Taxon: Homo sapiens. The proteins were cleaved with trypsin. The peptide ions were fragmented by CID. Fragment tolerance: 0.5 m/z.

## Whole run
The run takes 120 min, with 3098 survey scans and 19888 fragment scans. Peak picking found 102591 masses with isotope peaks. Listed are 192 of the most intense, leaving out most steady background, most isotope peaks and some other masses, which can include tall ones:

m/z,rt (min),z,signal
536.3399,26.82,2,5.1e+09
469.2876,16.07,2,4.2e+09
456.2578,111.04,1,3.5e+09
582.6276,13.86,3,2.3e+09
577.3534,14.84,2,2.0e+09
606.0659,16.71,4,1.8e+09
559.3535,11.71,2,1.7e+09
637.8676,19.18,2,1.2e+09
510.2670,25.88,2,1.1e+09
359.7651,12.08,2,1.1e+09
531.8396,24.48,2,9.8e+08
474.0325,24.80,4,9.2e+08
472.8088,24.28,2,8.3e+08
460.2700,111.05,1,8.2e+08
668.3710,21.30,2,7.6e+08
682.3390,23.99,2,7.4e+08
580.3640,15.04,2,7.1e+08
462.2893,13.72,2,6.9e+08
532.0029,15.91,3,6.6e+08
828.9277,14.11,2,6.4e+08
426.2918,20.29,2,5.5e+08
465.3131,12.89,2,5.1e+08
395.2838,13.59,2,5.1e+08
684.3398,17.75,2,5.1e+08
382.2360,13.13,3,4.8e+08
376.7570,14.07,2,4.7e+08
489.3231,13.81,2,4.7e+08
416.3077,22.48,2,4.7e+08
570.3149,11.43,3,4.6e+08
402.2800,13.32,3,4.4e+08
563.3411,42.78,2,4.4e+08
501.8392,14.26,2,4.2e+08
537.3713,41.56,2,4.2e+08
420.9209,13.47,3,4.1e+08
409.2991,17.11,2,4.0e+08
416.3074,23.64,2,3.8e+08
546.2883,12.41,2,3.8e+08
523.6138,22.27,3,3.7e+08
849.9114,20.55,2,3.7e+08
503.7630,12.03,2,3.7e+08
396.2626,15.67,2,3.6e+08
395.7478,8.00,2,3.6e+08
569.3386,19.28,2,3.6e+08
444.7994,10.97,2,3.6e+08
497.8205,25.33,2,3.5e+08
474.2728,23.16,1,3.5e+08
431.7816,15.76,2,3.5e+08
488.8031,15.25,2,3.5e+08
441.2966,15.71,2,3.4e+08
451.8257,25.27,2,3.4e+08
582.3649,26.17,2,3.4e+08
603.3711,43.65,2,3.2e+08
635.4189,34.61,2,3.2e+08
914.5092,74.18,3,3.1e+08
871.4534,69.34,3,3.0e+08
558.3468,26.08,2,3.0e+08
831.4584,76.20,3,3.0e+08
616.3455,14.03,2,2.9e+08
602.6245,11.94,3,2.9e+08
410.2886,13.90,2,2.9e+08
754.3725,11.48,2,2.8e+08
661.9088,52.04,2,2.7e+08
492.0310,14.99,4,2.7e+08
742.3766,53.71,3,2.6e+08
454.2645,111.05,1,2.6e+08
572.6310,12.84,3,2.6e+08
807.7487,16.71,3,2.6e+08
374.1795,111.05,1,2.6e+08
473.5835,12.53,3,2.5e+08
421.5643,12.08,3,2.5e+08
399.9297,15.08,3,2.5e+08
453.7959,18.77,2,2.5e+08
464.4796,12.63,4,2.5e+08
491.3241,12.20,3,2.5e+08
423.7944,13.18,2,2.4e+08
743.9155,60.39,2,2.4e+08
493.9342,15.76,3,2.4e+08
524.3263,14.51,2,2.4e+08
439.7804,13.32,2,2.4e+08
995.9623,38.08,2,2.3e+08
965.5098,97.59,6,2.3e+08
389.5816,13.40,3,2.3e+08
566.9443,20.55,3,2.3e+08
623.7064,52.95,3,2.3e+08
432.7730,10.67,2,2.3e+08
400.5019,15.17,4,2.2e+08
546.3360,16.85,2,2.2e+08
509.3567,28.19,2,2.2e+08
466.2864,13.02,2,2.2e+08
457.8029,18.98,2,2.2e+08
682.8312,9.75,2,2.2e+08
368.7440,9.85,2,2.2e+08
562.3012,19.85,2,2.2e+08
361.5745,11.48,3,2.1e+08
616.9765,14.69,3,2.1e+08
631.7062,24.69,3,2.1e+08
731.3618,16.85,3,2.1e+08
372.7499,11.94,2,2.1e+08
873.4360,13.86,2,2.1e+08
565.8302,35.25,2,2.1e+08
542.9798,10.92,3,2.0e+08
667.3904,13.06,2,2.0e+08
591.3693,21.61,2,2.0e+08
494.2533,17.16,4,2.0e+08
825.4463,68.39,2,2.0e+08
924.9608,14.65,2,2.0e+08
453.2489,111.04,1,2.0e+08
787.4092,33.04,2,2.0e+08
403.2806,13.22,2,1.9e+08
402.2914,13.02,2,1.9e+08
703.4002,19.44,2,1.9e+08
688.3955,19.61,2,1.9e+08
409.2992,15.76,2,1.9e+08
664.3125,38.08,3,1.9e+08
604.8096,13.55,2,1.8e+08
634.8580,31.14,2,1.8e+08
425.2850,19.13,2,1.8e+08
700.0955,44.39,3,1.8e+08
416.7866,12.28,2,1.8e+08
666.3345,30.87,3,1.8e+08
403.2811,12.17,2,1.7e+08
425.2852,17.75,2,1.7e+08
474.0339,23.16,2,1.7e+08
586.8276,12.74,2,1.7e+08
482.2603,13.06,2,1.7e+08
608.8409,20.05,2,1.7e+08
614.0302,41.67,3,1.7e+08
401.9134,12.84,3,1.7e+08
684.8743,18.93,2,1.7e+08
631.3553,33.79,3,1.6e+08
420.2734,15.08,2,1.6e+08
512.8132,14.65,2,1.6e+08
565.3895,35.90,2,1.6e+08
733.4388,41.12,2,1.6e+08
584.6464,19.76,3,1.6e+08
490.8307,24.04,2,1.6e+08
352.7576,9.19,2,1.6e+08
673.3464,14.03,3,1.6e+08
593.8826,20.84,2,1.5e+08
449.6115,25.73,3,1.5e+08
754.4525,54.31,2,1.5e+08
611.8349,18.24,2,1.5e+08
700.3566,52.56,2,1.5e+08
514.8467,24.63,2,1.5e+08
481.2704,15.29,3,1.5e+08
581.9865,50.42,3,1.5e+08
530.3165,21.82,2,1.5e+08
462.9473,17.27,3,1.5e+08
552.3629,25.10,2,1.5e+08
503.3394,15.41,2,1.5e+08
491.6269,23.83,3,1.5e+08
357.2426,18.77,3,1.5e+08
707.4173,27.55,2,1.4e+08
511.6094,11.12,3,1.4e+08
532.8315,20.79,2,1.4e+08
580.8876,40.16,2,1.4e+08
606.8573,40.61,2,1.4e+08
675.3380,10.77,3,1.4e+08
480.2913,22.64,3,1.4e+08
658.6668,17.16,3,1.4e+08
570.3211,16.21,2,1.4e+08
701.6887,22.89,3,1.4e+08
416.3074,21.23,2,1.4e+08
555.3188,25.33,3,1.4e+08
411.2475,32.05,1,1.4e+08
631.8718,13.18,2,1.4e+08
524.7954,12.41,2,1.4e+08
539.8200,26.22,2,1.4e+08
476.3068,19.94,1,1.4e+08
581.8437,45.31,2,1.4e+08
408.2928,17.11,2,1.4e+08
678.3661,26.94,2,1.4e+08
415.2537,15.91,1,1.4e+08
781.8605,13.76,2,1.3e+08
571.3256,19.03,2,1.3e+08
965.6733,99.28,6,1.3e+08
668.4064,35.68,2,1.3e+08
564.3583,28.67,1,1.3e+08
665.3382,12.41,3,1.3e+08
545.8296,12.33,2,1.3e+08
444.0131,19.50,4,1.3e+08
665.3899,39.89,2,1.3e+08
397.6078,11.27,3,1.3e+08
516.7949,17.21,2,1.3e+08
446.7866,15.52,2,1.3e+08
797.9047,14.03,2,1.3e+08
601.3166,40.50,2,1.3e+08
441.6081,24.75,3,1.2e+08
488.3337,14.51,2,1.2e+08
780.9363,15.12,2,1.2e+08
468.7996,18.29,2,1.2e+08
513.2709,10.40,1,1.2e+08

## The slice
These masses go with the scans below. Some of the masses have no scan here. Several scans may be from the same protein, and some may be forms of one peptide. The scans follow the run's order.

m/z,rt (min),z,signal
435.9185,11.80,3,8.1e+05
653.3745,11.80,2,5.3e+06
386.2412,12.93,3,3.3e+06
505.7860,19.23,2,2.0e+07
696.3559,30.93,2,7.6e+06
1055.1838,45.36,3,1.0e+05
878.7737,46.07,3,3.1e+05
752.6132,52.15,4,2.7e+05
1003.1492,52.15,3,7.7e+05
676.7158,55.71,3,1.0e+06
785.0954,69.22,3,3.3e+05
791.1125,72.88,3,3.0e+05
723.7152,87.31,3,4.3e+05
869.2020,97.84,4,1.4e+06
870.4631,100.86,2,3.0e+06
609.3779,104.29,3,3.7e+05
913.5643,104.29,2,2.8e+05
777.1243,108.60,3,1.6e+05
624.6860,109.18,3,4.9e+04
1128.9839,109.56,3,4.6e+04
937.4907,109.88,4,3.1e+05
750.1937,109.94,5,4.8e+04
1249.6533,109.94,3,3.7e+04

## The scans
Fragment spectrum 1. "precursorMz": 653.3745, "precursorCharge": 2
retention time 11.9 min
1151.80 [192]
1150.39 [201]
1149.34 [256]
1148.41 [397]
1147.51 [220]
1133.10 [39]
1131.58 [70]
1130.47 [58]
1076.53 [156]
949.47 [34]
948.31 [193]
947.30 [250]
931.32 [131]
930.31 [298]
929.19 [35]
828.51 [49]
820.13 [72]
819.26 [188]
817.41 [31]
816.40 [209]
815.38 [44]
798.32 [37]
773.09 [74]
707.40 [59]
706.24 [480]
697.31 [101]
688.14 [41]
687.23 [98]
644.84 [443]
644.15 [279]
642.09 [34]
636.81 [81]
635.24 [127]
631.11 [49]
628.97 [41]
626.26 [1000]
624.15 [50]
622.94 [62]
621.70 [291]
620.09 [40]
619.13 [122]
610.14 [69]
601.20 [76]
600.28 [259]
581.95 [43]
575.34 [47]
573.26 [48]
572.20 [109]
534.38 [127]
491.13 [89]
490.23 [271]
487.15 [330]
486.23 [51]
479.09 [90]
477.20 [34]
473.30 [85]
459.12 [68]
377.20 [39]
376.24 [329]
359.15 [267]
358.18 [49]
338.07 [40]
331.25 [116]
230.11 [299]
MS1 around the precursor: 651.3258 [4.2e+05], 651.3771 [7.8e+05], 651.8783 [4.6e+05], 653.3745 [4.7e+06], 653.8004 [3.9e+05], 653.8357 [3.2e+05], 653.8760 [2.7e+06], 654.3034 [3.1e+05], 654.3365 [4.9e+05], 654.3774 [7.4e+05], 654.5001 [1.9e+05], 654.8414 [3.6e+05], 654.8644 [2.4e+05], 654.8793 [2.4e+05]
Proposed peptide: [+229.1629]-EQISENK[+229.1629]
Confidence: 99%
Protein: Dystonin (DST, Q03001)
Interpreted peaks: 331.25 = a1; 358.18 = y1-H2O; 359.15 = b1; 376.24 = y1; 377.20 = y1 isotope; 459.12 = a2; 473.30 = y2-NH3; 487.15 = b2; 490.23 = y2; 491.13 = y2 isotope; 572.20 = a3; 600.28 = b3; 619.13 = y3; 620.09 = y3 isotope; 644.15 = p-H2O++; 687.23 = b4; 688.14 = b4 isotope; 706.24 = y4; 707.40 = y4 isotope; 798.32 = b5-H2O; 816.40 = b5; 817.41 = b5 isotope; 819.26 = y5; 820.13 = y5 isotope; 930.31 = b6; 931.32 = b6 isotope; 947.30 = y6; 948.31 = y6 isotope

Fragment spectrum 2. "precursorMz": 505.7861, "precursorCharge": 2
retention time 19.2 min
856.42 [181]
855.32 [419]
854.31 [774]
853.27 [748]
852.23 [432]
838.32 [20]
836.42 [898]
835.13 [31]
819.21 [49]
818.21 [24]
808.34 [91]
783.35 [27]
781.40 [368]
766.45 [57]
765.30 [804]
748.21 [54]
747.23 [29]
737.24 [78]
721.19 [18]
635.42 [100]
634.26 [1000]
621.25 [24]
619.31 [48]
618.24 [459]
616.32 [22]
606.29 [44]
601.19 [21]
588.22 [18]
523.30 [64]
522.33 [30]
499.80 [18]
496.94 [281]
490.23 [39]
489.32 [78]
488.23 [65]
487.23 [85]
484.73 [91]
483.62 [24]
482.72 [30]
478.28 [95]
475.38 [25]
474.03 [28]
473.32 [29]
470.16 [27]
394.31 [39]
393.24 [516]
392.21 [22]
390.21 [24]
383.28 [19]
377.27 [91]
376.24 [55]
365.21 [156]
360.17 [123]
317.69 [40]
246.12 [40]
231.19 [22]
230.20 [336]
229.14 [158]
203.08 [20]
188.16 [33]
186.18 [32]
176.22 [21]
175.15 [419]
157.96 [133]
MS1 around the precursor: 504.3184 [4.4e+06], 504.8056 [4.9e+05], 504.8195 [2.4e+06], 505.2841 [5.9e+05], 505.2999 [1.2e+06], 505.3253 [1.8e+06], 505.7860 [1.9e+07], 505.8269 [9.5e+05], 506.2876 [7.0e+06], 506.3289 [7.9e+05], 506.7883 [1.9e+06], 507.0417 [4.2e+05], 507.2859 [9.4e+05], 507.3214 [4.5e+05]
Proposed peptide: [+229.1629]-FLMGSAR
Confidence: 90%
Protein: Transmembrane and coiled-coil domain-containing protein 3 (TMCO3, Q6UWJ1)
Interpreted peaks: 157.96 = y1-NH3; 175.15 = y1; 229.14 = y2-NH3; 246.12 = y2; 377.27 = b1; 390.21 = y4; 496.94 = p-H2O++; 616.32 = y6-H2O; 621.25 = b3; 634.26 = y6; 635.42 = y6 isotope; 747.23 = b5-H2O; 765.30 = b5; 766.45 = b5 isotope; 808.34 = a6; 836.42 = b6

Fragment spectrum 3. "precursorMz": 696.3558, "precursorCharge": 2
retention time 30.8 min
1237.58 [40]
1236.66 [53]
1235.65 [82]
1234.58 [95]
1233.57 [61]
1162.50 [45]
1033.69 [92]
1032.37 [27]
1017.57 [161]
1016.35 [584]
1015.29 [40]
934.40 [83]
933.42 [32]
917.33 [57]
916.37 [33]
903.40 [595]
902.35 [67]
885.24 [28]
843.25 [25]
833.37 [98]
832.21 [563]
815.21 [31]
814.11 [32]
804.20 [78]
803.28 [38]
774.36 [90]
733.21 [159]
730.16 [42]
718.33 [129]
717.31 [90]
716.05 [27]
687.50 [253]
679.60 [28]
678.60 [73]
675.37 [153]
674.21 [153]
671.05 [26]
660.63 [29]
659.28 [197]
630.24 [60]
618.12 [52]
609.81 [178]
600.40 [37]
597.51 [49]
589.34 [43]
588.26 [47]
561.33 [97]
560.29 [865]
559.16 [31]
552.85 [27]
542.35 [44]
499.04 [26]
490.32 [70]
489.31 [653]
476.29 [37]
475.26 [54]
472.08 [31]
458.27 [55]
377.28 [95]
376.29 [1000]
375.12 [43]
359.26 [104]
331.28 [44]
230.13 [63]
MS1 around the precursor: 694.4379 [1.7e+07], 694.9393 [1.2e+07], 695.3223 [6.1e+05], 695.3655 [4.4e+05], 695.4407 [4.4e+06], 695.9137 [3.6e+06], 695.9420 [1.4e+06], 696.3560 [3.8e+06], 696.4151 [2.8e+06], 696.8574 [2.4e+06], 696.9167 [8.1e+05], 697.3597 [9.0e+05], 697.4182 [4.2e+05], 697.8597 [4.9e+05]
Proposed peptide: [+42.0106]-MNSDQDVALK[+229.1629]
Confidence: 99%
Protein: USP6 N-terminal-like protein (USP6NL, Q92738)
Interpreted peaks: 359.26 = y1-NH3; 375.12 = b3; 376.29 = y1; 377.28 = y1 isotope; 472.08 = b4-H2O; 489.31 = y2; 490.32 = y2 isotope; 542.35 = y3-H2O; 552.85 = y8++; 560.29 = y3; 561.33 = y3 isotope; 609.81 = y9++; 618.12 = b5; 659.28 = y4; 687.50 = p-H2O++; 716.05 = b6-NH3; 733.21 = b6; 774.36 = y5; 814.11 = b7-H2O; 832.21 = b7; 833.37 = b7 isotope; 885.24 = b8-H2O; 902.35 = y6; 903.40 = b8; 1016.35 = b9

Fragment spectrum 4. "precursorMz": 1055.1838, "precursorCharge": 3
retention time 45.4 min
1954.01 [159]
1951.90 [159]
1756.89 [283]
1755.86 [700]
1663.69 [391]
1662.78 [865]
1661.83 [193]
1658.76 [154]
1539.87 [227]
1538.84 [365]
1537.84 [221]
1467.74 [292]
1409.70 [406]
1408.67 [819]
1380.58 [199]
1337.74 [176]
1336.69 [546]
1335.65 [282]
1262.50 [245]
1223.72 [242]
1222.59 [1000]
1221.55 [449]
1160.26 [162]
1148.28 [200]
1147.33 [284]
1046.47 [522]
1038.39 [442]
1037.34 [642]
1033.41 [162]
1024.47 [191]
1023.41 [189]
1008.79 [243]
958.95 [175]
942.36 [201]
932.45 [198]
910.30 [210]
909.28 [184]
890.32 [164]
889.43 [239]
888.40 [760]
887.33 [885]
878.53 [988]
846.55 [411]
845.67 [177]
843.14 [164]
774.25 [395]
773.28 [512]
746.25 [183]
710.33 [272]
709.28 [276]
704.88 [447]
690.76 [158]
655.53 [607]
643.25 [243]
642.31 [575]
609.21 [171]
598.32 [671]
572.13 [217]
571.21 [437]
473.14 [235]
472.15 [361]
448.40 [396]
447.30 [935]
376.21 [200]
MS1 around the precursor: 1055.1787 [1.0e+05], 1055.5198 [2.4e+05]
Proposed peptide: [+229.1629]-RGSTASQYDNVPGPELDSGASVEEALER
Confidence: 90%
Protein: USP6 N-terminal-like protein (USP6NL, Q92738)
Interpreted peaks: 598.32 = b9++; 655.53 = b10++; 704.88 = b11++; 746.25 = y6; 845.67 = y7; 878.53 = y17++; 932.45 = y8; 1008.79 = b17++; 1147.33 = y11; 1148.28 = y11 isotope; 1160.26 = b21++; 1262.50 = y12; 1380.58 = y27-H2O++ or a11; 1408.67 = b11; 1409.70 = b11 isotope; 1658.76 = y16; 1755.86 = y17; 1756.89 = y17 isotope; 1951.90 = y19-NH3

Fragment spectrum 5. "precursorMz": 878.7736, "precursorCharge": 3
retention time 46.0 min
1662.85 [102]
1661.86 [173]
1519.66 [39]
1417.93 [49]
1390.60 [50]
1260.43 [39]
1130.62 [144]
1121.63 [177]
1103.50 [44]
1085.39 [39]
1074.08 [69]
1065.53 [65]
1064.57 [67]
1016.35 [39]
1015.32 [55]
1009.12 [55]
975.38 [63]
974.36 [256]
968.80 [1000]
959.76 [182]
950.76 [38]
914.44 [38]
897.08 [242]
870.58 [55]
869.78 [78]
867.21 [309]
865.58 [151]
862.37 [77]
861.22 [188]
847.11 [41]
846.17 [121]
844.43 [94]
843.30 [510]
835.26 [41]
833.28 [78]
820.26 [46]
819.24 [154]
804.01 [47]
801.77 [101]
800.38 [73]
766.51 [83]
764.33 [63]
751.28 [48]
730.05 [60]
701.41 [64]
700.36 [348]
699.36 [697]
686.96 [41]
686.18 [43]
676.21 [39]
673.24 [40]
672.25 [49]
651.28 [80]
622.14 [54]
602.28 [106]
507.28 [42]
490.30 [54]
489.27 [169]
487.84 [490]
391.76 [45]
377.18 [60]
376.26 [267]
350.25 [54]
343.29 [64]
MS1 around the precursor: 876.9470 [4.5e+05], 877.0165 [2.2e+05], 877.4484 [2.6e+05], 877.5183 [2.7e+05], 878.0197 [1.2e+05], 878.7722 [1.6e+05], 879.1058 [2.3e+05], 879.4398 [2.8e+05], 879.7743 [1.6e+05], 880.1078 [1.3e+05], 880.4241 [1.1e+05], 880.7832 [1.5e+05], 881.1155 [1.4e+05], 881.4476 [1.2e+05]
Proposed peptide: [+229.1629]-LPSDEDESGTEESDNTPLLK[+229.1629]
Confidence: 99%
Protein: Kinase D-interacting substrate of 220 kDa (KIDINS220, Q9ULH0)
Interpreted peaks: 343.29 = b1; 350.25 = y4++; 376.26 = y1; 377.18 = y1 isotope; 489.27 = y2; 490.30 = y2 isotope; 602.28 = y3; 686.18 = b11-H2O++; 699.36 = y4; 700.36 = y4 isotope; 800.38 = y5; 801.77 = y13-NH3++ or y13-H2O++; 861.22 = b14++; 914.44 = y6; 959.76 = b16-H2O++ or b16-NH3++; 968.80 = b16++; 1015.32 = b7; 1016.35 = b7 isotope; 1064.57 = b18-H2O++; 1260.43 = b10

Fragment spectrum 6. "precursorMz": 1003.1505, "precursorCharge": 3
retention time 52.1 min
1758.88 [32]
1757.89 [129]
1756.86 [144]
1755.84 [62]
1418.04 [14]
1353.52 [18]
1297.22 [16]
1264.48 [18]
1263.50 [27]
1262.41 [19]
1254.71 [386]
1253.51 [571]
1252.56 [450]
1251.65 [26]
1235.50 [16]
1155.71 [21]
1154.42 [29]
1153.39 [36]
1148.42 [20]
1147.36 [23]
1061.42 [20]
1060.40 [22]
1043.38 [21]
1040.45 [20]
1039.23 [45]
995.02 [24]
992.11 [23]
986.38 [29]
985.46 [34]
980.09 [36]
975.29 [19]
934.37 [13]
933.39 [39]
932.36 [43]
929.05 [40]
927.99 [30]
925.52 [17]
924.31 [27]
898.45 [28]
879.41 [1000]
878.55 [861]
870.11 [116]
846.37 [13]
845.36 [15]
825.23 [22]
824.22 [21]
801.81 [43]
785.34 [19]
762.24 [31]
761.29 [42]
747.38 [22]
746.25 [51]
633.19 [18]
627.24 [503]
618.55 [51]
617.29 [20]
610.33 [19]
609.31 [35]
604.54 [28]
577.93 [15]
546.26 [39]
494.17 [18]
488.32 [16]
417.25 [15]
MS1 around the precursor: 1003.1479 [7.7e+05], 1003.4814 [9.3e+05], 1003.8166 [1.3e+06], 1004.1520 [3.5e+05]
Compared with scan 4, the neutral mass is about 156.10 Da lighter. The peaks in common include that scan's y6, y7, y8, y11, y17 and y17++. Moved by the same mass, divided by the ion's charge: that scan's b11 to 1252.56 (b10 here), b11++ to 627.24 (b10++ here).
Proposed peptide: [+229.1629]-GSTASQYDNVPGPELDSGASVEEALER
Confidence: 99%
Protein: USP6 N-terminal-like protein (USP6NL, Q92738)
Interpreted peaks: 546.26 = b4; 617.29 = y5; 627.24 = b10++; 746.25 = y6; 747.38 = y6 isotope; 761.29 = b6; 801.81 = y15++; 845.36 = y7; 870.11 = y17-NH3++; 878.55 = y17++; 924.31 = b7; 927.99 = y18++; 932.36 = y8; 1043.38 = y10-NH3; 1060.40 = y10; 1147.36 = y11; 1148.42 = y11 isotope; 1153.39 = b9; 1154.42 = b9 isotope; 1251.65 = b23-H2O++; 1252.56 = b10; 1755.84 = y17

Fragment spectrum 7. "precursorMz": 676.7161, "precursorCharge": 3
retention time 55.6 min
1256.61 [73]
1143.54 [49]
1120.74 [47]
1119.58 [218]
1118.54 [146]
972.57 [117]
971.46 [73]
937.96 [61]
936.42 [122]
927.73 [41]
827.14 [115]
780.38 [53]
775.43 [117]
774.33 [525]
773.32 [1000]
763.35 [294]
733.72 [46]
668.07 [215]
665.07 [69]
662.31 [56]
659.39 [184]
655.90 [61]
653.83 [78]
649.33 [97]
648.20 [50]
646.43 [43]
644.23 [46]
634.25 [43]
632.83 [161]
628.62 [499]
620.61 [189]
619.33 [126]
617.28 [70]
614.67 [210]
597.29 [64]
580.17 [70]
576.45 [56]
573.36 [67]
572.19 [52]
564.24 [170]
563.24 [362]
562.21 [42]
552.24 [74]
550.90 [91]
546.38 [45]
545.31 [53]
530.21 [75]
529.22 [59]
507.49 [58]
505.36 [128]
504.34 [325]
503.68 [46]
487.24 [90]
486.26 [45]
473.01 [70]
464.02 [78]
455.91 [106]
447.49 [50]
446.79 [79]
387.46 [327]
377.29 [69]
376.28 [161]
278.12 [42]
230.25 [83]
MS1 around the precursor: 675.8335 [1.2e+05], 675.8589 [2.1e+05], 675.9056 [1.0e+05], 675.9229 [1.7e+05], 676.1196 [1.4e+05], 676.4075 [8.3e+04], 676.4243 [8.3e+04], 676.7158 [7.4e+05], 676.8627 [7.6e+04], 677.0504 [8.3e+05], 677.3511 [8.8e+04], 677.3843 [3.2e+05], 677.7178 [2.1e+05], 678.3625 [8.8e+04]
Proposed peptide: [+229.1629]-FSVLPPTFHPGDQK[+229.1629]
Confidence: 99%
Protein: Receptor-type tyrosine-protein phosphatase S (PTPRS, Q13332)
Interpreted peaks: 376.28 = y1; 455.91 = y6++; 464.02 = b2; 487.24 = y2-NH3; 504.34 = y2; 505.36 = y2 isotope; 529.22 = y7++; 550.90 = b8-H2O++; 563.24 = b3; 564.24 = b3 isotope; 619.33 = y3; 628.62 = y9++ or b9++; 659.39 = y4-NH3 or b4-NH3; 668.07 = b10-H2O++ or y10-H2O++; 763.35 = b12++; 773.32 = y5 or b5; 827.14 = b13++; 971.46 = b7; 1118.54 = b8

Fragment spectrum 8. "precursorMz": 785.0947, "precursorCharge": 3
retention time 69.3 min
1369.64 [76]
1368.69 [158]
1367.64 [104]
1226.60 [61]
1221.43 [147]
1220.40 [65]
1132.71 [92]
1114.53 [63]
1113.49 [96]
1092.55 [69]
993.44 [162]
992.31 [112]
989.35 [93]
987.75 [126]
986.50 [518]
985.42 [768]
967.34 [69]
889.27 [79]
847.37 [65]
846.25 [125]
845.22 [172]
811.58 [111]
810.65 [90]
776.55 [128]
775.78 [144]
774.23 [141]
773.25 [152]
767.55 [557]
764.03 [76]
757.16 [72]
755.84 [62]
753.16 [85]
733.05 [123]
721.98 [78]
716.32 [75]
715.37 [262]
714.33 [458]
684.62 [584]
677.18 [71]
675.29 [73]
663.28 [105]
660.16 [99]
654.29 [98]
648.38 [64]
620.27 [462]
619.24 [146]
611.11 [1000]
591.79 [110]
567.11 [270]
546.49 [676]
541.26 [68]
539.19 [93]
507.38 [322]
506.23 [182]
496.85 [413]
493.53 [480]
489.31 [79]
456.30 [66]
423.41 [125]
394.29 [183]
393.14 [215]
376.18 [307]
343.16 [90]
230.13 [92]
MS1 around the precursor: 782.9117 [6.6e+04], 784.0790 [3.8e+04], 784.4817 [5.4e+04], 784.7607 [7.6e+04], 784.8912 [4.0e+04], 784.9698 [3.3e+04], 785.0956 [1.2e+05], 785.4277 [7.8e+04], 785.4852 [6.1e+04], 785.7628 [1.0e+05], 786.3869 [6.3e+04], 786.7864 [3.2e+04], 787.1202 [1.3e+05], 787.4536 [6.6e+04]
Proposed peptide: [+229.1629]-C[+57.0215]SPTVAFVEFPSSPQLK[+229.1629] isolated at M+1
Confidence: 99%
Protein: LIM and calponin homology domains-containing protein 1 (LIMCH1, Q9UPQ0)
Interpreted peaks: 376.18 = y1; 489.31 = y2; 496.85 = b7++; 546.49 = b8++; 567.11 = y8++; 611.11 = b9++; 684.62 = b10++; 714.33 = y4; 715.37 = y4 isotope; 733.05 = b11++; 767.55 = b12-H2O++; 845.22 = b6; 985.42 = y7; 986.50 = y7 isotope; 989.35 = b16++; 992.31 = b7; 1220.40 = b9; 1367.64 = b10

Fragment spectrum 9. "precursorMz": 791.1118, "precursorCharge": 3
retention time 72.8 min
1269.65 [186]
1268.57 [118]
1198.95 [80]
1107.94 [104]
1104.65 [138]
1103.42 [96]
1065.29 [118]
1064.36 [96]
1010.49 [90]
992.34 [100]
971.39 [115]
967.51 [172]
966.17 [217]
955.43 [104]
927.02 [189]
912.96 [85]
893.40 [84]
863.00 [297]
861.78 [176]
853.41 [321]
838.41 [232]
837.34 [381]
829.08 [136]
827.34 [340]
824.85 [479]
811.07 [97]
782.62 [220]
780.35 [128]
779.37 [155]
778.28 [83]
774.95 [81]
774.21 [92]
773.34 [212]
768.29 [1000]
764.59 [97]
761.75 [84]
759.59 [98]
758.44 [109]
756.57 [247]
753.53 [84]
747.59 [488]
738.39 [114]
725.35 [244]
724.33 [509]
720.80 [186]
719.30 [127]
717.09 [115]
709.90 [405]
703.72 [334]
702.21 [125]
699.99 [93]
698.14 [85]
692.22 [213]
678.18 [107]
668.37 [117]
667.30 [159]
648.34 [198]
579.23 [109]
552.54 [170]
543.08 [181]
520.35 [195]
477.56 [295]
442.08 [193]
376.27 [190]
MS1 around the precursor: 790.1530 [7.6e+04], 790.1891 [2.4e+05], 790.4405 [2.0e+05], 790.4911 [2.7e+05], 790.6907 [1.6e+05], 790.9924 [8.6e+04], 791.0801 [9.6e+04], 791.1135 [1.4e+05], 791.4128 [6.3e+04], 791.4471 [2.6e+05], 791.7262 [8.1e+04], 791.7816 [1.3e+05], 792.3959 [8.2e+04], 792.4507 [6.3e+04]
Proposed peptide: [+229.1629]-AIC[+57.0215]AGPTALLAHEIGFGSK[+229.1629]
Confidence: 99%
Protein: Parkinson disease protein 7 (PARK7, Q99497)
Interpreted peaks: 376.27 = y1; 520.35 = y3; 667.30 = y4; 702.21 = b5; 703.72 = b12++; 724.33 = y5; 725.35 = y5 isotope; 768.29 = b13++; 824.85 = b14++; 837.34 = y6; 838.41 = y6 isotope; 853.41 = b15++; 971.39 = b8; 1103.42 = y8; 1268.57 = b11

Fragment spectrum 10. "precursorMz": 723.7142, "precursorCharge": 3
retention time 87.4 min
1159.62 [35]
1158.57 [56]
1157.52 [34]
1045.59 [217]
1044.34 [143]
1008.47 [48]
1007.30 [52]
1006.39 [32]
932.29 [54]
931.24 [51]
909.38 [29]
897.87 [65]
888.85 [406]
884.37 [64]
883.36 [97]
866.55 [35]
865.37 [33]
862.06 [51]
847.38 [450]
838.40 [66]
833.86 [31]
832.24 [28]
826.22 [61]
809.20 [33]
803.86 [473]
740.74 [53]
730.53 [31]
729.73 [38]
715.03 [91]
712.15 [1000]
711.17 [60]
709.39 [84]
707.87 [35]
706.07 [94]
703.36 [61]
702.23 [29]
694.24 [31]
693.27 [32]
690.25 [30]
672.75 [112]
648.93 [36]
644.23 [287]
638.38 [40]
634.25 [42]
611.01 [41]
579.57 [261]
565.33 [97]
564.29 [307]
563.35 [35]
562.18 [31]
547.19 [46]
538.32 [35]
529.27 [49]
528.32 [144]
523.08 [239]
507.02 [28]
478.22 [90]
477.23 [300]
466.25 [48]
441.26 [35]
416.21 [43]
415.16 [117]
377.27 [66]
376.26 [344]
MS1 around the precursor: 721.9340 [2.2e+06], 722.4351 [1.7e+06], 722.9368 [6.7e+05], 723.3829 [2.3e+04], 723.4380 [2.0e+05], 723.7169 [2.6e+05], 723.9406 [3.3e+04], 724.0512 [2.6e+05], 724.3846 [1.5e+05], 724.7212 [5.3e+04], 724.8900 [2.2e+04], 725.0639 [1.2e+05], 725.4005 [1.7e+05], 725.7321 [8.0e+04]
Proposed peptide: [+229.1629]-WMSPEAILEGDFSTK[+229.1629]
Confidence: 99%
Protein: Inactive tyrosine-protein kinase 7 (PTK7, Q13308)
Interpreted peaks: 376.26 = y1; 377.27 = y1 isotope; 477.23 = y2; 478.22 = y2 isotope; 523.08 = b7++; 547.19 = b2; 563.35 = y8++; 564.29 = y3; 565.33 = y3 isotope; 579.57 = b8++; 634.25 = b3; 644.23 = b9++; 672.75 = b10++; 803.86 = b12++; 847.38 = b13++; 865.37 = y6-H2O; 883.36 = y6; 884.37 = y6 isotope; 888.85 = b14-H2O++; 1044.34 = b7; 1157.52 = b8

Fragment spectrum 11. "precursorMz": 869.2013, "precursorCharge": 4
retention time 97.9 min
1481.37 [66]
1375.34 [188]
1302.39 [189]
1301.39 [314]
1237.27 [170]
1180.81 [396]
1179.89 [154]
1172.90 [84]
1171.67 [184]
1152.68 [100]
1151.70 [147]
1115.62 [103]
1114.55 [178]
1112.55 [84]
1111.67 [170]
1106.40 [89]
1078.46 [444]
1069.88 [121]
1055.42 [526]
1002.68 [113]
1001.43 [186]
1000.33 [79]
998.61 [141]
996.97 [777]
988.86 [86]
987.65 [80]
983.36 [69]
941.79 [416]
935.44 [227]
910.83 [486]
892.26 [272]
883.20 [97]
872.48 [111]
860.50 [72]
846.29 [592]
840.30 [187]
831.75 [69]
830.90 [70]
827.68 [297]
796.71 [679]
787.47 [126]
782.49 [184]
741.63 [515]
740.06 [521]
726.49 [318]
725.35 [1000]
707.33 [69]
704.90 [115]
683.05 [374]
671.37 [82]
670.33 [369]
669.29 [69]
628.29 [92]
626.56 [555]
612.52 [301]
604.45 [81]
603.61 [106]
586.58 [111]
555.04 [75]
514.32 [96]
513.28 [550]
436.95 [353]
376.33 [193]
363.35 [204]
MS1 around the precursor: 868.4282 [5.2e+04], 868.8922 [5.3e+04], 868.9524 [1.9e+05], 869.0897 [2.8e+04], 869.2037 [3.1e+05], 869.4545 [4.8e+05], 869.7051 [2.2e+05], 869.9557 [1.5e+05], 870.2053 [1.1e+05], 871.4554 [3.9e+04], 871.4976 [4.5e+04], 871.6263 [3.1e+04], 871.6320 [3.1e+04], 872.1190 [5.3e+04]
Proposed peptide: [+229.1629]-VLLDAVC[+57.0215]N[+0.9840]HLNLVEGDYFGLEFPDHK[+229.1629]
Confidence: 60%
Lower-ranked matches: [+229.1629]-VLLDAVC[+57.0215]NHLN[+0.9840]LVEGDYFGLEFPDHK[+229.1629] (confidence 20%)
Protein: FERM, ARHGEF and pleckstrin domain-containing protein 1 (FARP1, Q9Y4F1), if the peptide is right
Interpreted peaks (first sequence): 363.35 = y4++; 376.33 = y1; 436.95 = y5++; 513.28 = y2; 514.32 = y2 isotope; 586.58 = y8++; 628.29 = y3; 670.33 = b4; 671.37 = b4 isotope; 707.33 = y4-H2O; 725.35 = y4; 726.49 = y4 isotope; 827.68 = y12++; 840.30 = b6; 846.29 = b13++; 872.48 = y5; 892.26 = y13++; 910.83 = b14++; 935.44 = y22+++; 941.79 = y14++; 996.97 = b16++; 1000.33 = b7; 1001.43 = y6; 1055.42 = y16++; 1078.46 = b17++; 1111.67 = y17++; 1114.55 = y7; 1171.67 = y8; 1180.81 = b19++; 1237.27 = b20++; 1301.39 = b21++; 1375.34 = b22++; 1481.37 = b24++

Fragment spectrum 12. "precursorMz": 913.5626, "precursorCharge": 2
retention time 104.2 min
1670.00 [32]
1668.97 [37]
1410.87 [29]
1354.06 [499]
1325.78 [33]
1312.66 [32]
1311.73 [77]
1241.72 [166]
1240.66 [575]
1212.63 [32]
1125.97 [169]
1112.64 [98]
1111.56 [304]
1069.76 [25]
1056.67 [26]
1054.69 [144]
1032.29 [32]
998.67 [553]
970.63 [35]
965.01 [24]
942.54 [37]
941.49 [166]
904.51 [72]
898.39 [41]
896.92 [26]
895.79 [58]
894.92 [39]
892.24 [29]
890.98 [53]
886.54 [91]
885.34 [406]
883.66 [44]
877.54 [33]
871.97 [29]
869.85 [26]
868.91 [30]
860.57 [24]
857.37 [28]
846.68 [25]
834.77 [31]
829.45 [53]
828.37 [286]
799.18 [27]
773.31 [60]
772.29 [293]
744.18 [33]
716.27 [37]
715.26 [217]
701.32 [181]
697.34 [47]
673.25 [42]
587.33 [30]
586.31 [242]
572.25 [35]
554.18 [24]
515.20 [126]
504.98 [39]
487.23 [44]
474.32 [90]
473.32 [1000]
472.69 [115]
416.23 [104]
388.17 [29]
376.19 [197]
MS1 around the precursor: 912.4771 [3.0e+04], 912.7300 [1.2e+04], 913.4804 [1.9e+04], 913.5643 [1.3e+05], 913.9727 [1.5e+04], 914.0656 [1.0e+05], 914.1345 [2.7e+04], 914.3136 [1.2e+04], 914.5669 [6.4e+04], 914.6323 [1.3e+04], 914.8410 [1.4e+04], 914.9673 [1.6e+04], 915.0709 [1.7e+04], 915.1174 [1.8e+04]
Proposed peptide: [+229.1629]-GEVWALLLEIPK[+229.1629]
Confidence: 99%
Protein: USP6 N-terminal-like protein (USP6NL, Q92738)
Interpreted peaks: 376.19 = y1; 388.17 = a2; 416.23 = b2; 473.32 = y2; 474.32 = y2 isotope; 487.23 = a3; 515.20 = b3; 586.31 = y3; 587.33 = y3 isotope; 673.25 = a4; 701.32 = b4; 715.26 = y4; 716.27 = y4 isotope; 772.29 = b5; 773.31 = b5 isotope; 828.37 = y5; 829.45 = y5 isotope; 857.37 = a6; 885.34 = b6; 886.54 = b6 isotope; 904.51 = p-H2O++; 941.49 = y6; 942.54 = y6 isotope; 998.67 = b7; 1054.69 = y7; 1111.56 = b8; 1112.64 = b8 isotope; 1212.63 = a9; 1240.66 = b9; 1241.72 = b9 isotope; 1311.73 = y9; 1312.66 = y9 isotope; 1325.78 = a10; 1410.87 = y10

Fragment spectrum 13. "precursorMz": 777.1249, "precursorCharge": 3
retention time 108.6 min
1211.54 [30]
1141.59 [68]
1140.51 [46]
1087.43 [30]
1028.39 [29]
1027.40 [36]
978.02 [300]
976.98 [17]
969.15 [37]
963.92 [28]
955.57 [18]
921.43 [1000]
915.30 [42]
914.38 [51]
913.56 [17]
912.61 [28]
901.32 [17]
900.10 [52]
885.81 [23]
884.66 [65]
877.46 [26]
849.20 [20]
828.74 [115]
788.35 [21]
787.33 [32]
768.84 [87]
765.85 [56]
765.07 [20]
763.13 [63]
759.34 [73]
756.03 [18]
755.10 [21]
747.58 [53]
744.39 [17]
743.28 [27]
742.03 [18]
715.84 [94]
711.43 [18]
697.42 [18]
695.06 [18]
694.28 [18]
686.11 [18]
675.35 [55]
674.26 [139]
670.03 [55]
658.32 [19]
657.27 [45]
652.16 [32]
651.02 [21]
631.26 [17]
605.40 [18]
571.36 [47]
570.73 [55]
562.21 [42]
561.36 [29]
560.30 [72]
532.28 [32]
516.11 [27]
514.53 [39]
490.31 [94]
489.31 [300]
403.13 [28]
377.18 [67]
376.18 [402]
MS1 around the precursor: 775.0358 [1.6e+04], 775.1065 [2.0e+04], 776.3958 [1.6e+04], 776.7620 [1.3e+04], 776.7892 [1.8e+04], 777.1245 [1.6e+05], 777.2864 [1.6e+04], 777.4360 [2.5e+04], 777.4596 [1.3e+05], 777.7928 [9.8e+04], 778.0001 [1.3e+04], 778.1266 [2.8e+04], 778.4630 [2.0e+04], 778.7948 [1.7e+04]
Proposed peptide: [+229.1629]-TGLENGILLC[+57.0215]ELLNAIK[+229.1629]
Confidence: 99%
Protein: LIM and calponin homology domains-containing protein 1 (LIMCH1, Q9UPQ0)
Interpreted peaks: 376.18 = y1; 377.18 = y1 isotope; 489.31 = y2; 490.31 = y2 isotope; 560.30 = y3; 561.36 = y3 isotope; 570.73 = b9++; 657.27 = y4-NH3; 658.32 = y4-NH3 isotope; 674.26 = y4; 675.35 = y4 isotope; 715.84 = b11++; 765.07 = y11++; 787.33 = y5; 788.35 = y5 isotope; 828.74 = b13++; 914.38 = b7; 921.43 = b15++; 978.02 = b16++; 1027.40 = b8; 1028.39 = b8 isotope; 1140.51 = b9

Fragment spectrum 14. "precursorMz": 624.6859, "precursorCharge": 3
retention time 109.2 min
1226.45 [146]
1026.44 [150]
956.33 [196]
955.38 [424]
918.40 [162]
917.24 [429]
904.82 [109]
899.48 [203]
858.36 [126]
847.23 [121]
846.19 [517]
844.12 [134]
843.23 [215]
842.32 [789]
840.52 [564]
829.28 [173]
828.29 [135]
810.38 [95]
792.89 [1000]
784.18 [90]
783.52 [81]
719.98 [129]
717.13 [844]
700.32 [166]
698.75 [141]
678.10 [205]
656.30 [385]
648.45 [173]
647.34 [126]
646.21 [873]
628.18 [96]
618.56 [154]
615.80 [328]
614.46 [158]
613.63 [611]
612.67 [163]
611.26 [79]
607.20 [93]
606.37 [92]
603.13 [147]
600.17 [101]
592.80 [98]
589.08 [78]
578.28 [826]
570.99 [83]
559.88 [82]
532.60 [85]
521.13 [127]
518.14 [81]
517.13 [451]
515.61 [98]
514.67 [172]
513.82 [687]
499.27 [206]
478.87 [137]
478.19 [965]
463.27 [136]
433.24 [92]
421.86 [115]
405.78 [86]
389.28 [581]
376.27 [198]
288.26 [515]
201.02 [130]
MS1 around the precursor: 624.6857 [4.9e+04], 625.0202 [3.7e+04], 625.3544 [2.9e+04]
Proposed peptide: [+229.1629]-ALLEWLAEAEQTLR
Confidence: 99%
Protein: Dystonin (DST, Q03001)
Interpreted peaks: 288.26 = y2; 389.28 = y3; 499.27 = a3 or y4-H2O; 513.82 = b7++; 517.13 = y4; 518.14 = y4 isotope; 578.28 = b8++; 613.63 = b9++; 618.56 = p-H2O+++; 628.18 = y5-H2O or a4; 646.21 = y5; 647.34 = y5 isotope; 656.30 = b4; 678.10 = b10++; 717.13 = y6; 792.89 = b12++; 840.52 = b13-H2O++; 842.32 = b5; 843.23 = b5 isotope; 846.19 = y7; 847.23 = y7 isotope; 917.24 = y8; 918.40 = y8 isotope; 955.38 = b6; 956.33 = b6 isotope; 1026.44 = b7; 1226.45 = b9

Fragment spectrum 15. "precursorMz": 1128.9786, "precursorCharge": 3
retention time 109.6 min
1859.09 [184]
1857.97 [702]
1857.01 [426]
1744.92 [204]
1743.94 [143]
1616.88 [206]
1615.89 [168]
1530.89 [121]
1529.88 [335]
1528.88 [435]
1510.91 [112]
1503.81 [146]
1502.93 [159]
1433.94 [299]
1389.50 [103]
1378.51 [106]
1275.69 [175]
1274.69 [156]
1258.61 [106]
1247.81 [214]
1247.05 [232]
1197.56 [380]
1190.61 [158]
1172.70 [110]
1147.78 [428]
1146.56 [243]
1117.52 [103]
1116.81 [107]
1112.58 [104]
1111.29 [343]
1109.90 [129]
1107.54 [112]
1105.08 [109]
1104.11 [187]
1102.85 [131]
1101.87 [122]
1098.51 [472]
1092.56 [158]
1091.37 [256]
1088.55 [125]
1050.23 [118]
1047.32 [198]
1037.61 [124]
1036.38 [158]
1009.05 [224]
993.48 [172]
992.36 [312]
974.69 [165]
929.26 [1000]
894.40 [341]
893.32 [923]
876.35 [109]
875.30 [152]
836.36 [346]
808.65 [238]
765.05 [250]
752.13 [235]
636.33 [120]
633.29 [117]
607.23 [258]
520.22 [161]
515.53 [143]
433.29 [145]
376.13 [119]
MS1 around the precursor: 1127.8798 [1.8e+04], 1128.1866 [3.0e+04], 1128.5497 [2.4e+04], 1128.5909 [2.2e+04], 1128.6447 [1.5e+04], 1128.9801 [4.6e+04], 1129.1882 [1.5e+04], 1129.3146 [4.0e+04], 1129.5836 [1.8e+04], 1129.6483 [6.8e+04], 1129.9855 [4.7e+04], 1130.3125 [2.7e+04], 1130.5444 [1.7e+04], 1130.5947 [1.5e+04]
Proposed peptide: [+229.1629]-LQDVFNTVGADIIQLPQIVVVGTQSSGK[+229.1629]
Confidence: 99%
Protein: Dynamin-1-like protein (DNM1L, O00429)
Interpreted peaks: 376.13 = y1; 433.29 = y2; 520.22 = y3; 607.23 = y4; 765.05 = y13++; 836.36 = y6; 875.30 = y7-H2O; 876.35 = y7-H2O isotope; 893.32 = y7; 894.40 = y7 isotope; 929.26 = b15++; 992.36 = y8; 993.48 = y8 isotope; 1091.37 = y9; 1092.56 = y9 isotope; 1098.51 = b18++; 1146.56 = b8; 1147.78 = b19++; 1190.61 = y10; 1197.56 = b20++; 1247.05 = b21++; 1274.69 = b10; 1275.69 = b22++; 1389.50 = b11 or b24++; 1528.88 = y13; 1529.88 = y13 isotope; 1615.89 = b13; 1616.88 = b13 isotope; 1743.94 = b14; 1857.01 = b15

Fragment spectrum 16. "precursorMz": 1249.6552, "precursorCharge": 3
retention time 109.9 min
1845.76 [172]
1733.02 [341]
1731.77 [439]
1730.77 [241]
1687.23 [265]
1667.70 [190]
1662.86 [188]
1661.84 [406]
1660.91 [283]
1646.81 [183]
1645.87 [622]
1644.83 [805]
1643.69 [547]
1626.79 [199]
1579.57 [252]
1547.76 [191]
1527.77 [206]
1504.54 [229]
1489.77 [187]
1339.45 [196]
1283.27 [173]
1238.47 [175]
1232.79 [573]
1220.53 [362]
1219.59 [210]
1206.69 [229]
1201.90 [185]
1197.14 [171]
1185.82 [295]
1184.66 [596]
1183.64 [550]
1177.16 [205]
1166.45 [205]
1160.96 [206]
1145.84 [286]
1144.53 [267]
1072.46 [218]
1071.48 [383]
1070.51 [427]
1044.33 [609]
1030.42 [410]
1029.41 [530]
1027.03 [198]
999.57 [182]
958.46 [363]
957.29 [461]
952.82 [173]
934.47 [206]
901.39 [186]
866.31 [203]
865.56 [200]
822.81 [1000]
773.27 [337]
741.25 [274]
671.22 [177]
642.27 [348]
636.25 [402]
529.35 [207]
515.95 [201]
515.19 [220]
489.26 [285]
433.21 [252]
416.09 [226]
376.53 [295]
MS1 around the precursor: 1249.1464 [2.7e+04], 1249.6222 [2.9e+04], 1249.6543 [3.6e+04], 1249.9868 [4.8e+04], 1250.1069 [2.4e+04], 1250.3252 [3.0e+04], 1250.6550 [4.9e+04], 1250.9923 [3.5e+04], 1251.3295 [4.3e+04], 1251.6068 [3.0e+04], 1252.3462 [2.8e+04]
Proposed peptide: [+229.1629]-ADIIVSELLGSFADNELSPEC[+57.0215]LDGAQHFLK[+229.1629]
Confidence: 99%
Protein: Protein arginine N-methyltransferase 5 (PRMT5, O14744)
Interpreted peaks: 416.09 = b2; 489.26 = y2; 515.19 = y7++; 529.35 = b3; 636.25 = y3; 642.27 = b4; 741.25 = b5; 773.27 = y4; 901.39 = y5; 952.82 = b16++; 957.29 = b7; 1029.41 = y7; 1030.42 = y7 isotope; 1044.33 = y16++; 1070.51 = b8; 1144.53 = y8; 1183.64 = b9; 1339.45 = y22++; 1527.77 = b13-H2O; 1643.69 = y12; 1660.91 = b14; 1730.77 = y13

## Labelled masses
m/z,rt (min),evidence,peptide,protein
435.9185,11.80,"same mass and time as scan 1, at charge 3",[+229.1629]-EQISENK[+229.1629],DST
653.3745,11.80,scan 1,[+229.1629]-EQISENK[+229.1629],DST
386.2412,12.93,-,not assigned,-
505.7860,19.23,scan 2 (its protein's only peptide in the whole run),[+229.1629]-FLMGSAR,TMCO3 (rests on one peptide)
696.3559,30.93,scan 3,[+42.0106]-MNSDQDVALK[+229.1629],USP6NL
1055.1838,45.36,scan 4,[+229.1629]-RGSTASQYDNVPGPELDSGASVEEALER,USP6NL
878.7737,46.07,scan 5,[+229.1629]-LPSDEDESGTEESDNTPLLK[+229.1629],KIDINS220
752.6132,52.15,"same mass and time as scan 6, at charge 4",[+229.1629]-GSTASQYDNVPGPELDSGASVEEALER,USP6NL
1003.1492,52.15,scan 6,[+229.1629]-GSTASQYDNVPGPELDSGASVEEALER,USP6NL
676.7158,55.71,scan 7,[+229.1629]-FSVLPPTFHPGDQK[+229.1629],PTPRS
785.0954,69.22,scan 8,[+229.1629]-C[+57.0215]SPTVAFVEFPSSPQLK[+229.1629] isolated at M+1,LIMCH1
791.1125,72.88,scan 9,[+229.1629]-AIC[+57.0215]AGPTALLAHEIGFGSK[+229.1629],PARK7
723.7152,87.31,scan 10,[+229.1629]-WMSPEAILEGDFSTK[+229.1629],PTK7
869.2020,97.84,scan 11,[+229.1629]-VLLDAVC[+57.0215]N[+0.9840]HLNLVEGDYFGLEFPDHK[+229.1629] (uncertain),"FARP1, if the peptide is right"
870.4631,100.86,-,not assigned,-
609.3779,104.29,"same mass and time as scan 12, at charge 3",[+229.1629]-GEVWALLLEIPK[+229.1629],USP6NL
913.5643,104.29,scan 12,[+229.1629]-GEVWALLLEIPK[+229.1629],USP6NL
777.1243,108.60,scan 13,[+229.1629]-TGLENGILLC[+57.0215]ELLNAIK[+229.1629],LIMCH1
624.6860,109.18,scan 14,[+229.1629]-ALLEWLAEAEQTLR,DST
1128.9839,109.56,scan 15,[+229.1629]-LQDVFNTVGADIIQLPQIVVVGTQSSGK[+229.1629],DNM1L
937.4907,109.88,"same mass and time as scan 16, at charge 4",[+229.1629]-ADIIVSELLGSFADNELSPEC[+57.0215]LDGAQHFLK[+229.1629],PRMT5
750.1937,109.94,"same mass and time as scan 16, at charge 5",[+229.1629]-ADIIVSELLGSFADNELSPEC[+57.0215]LDGAQHFLK[+229.1629],PRMT5
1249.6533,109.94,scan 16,[+229.1629]-ADIIVSELLGSFADNELSPEC[+57.0215]LDGAQHFLK[+229.1629],PRMT5

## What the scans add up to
- Scans 1 and 14: 2 peptides of Dystonin (DST, Q03001). These scans cover residues 6083-6089 and 6933-6946 of its 7570 residues.
- Scans 3, 4, 6 and 12: 4 peptides of USP6 N-terminal-like protein (USP6NL, Q92738). These scans cover residues 1-10, 107-118 and 544-571 of its 828 residues.
- Scans 8 and 13: 2 peptides of LIM and calponin homology domains-containing protein 1 (LIMCH1, Q9UPQ0). These scans cover residues 46-62 and 669-685 of its 1083 residues.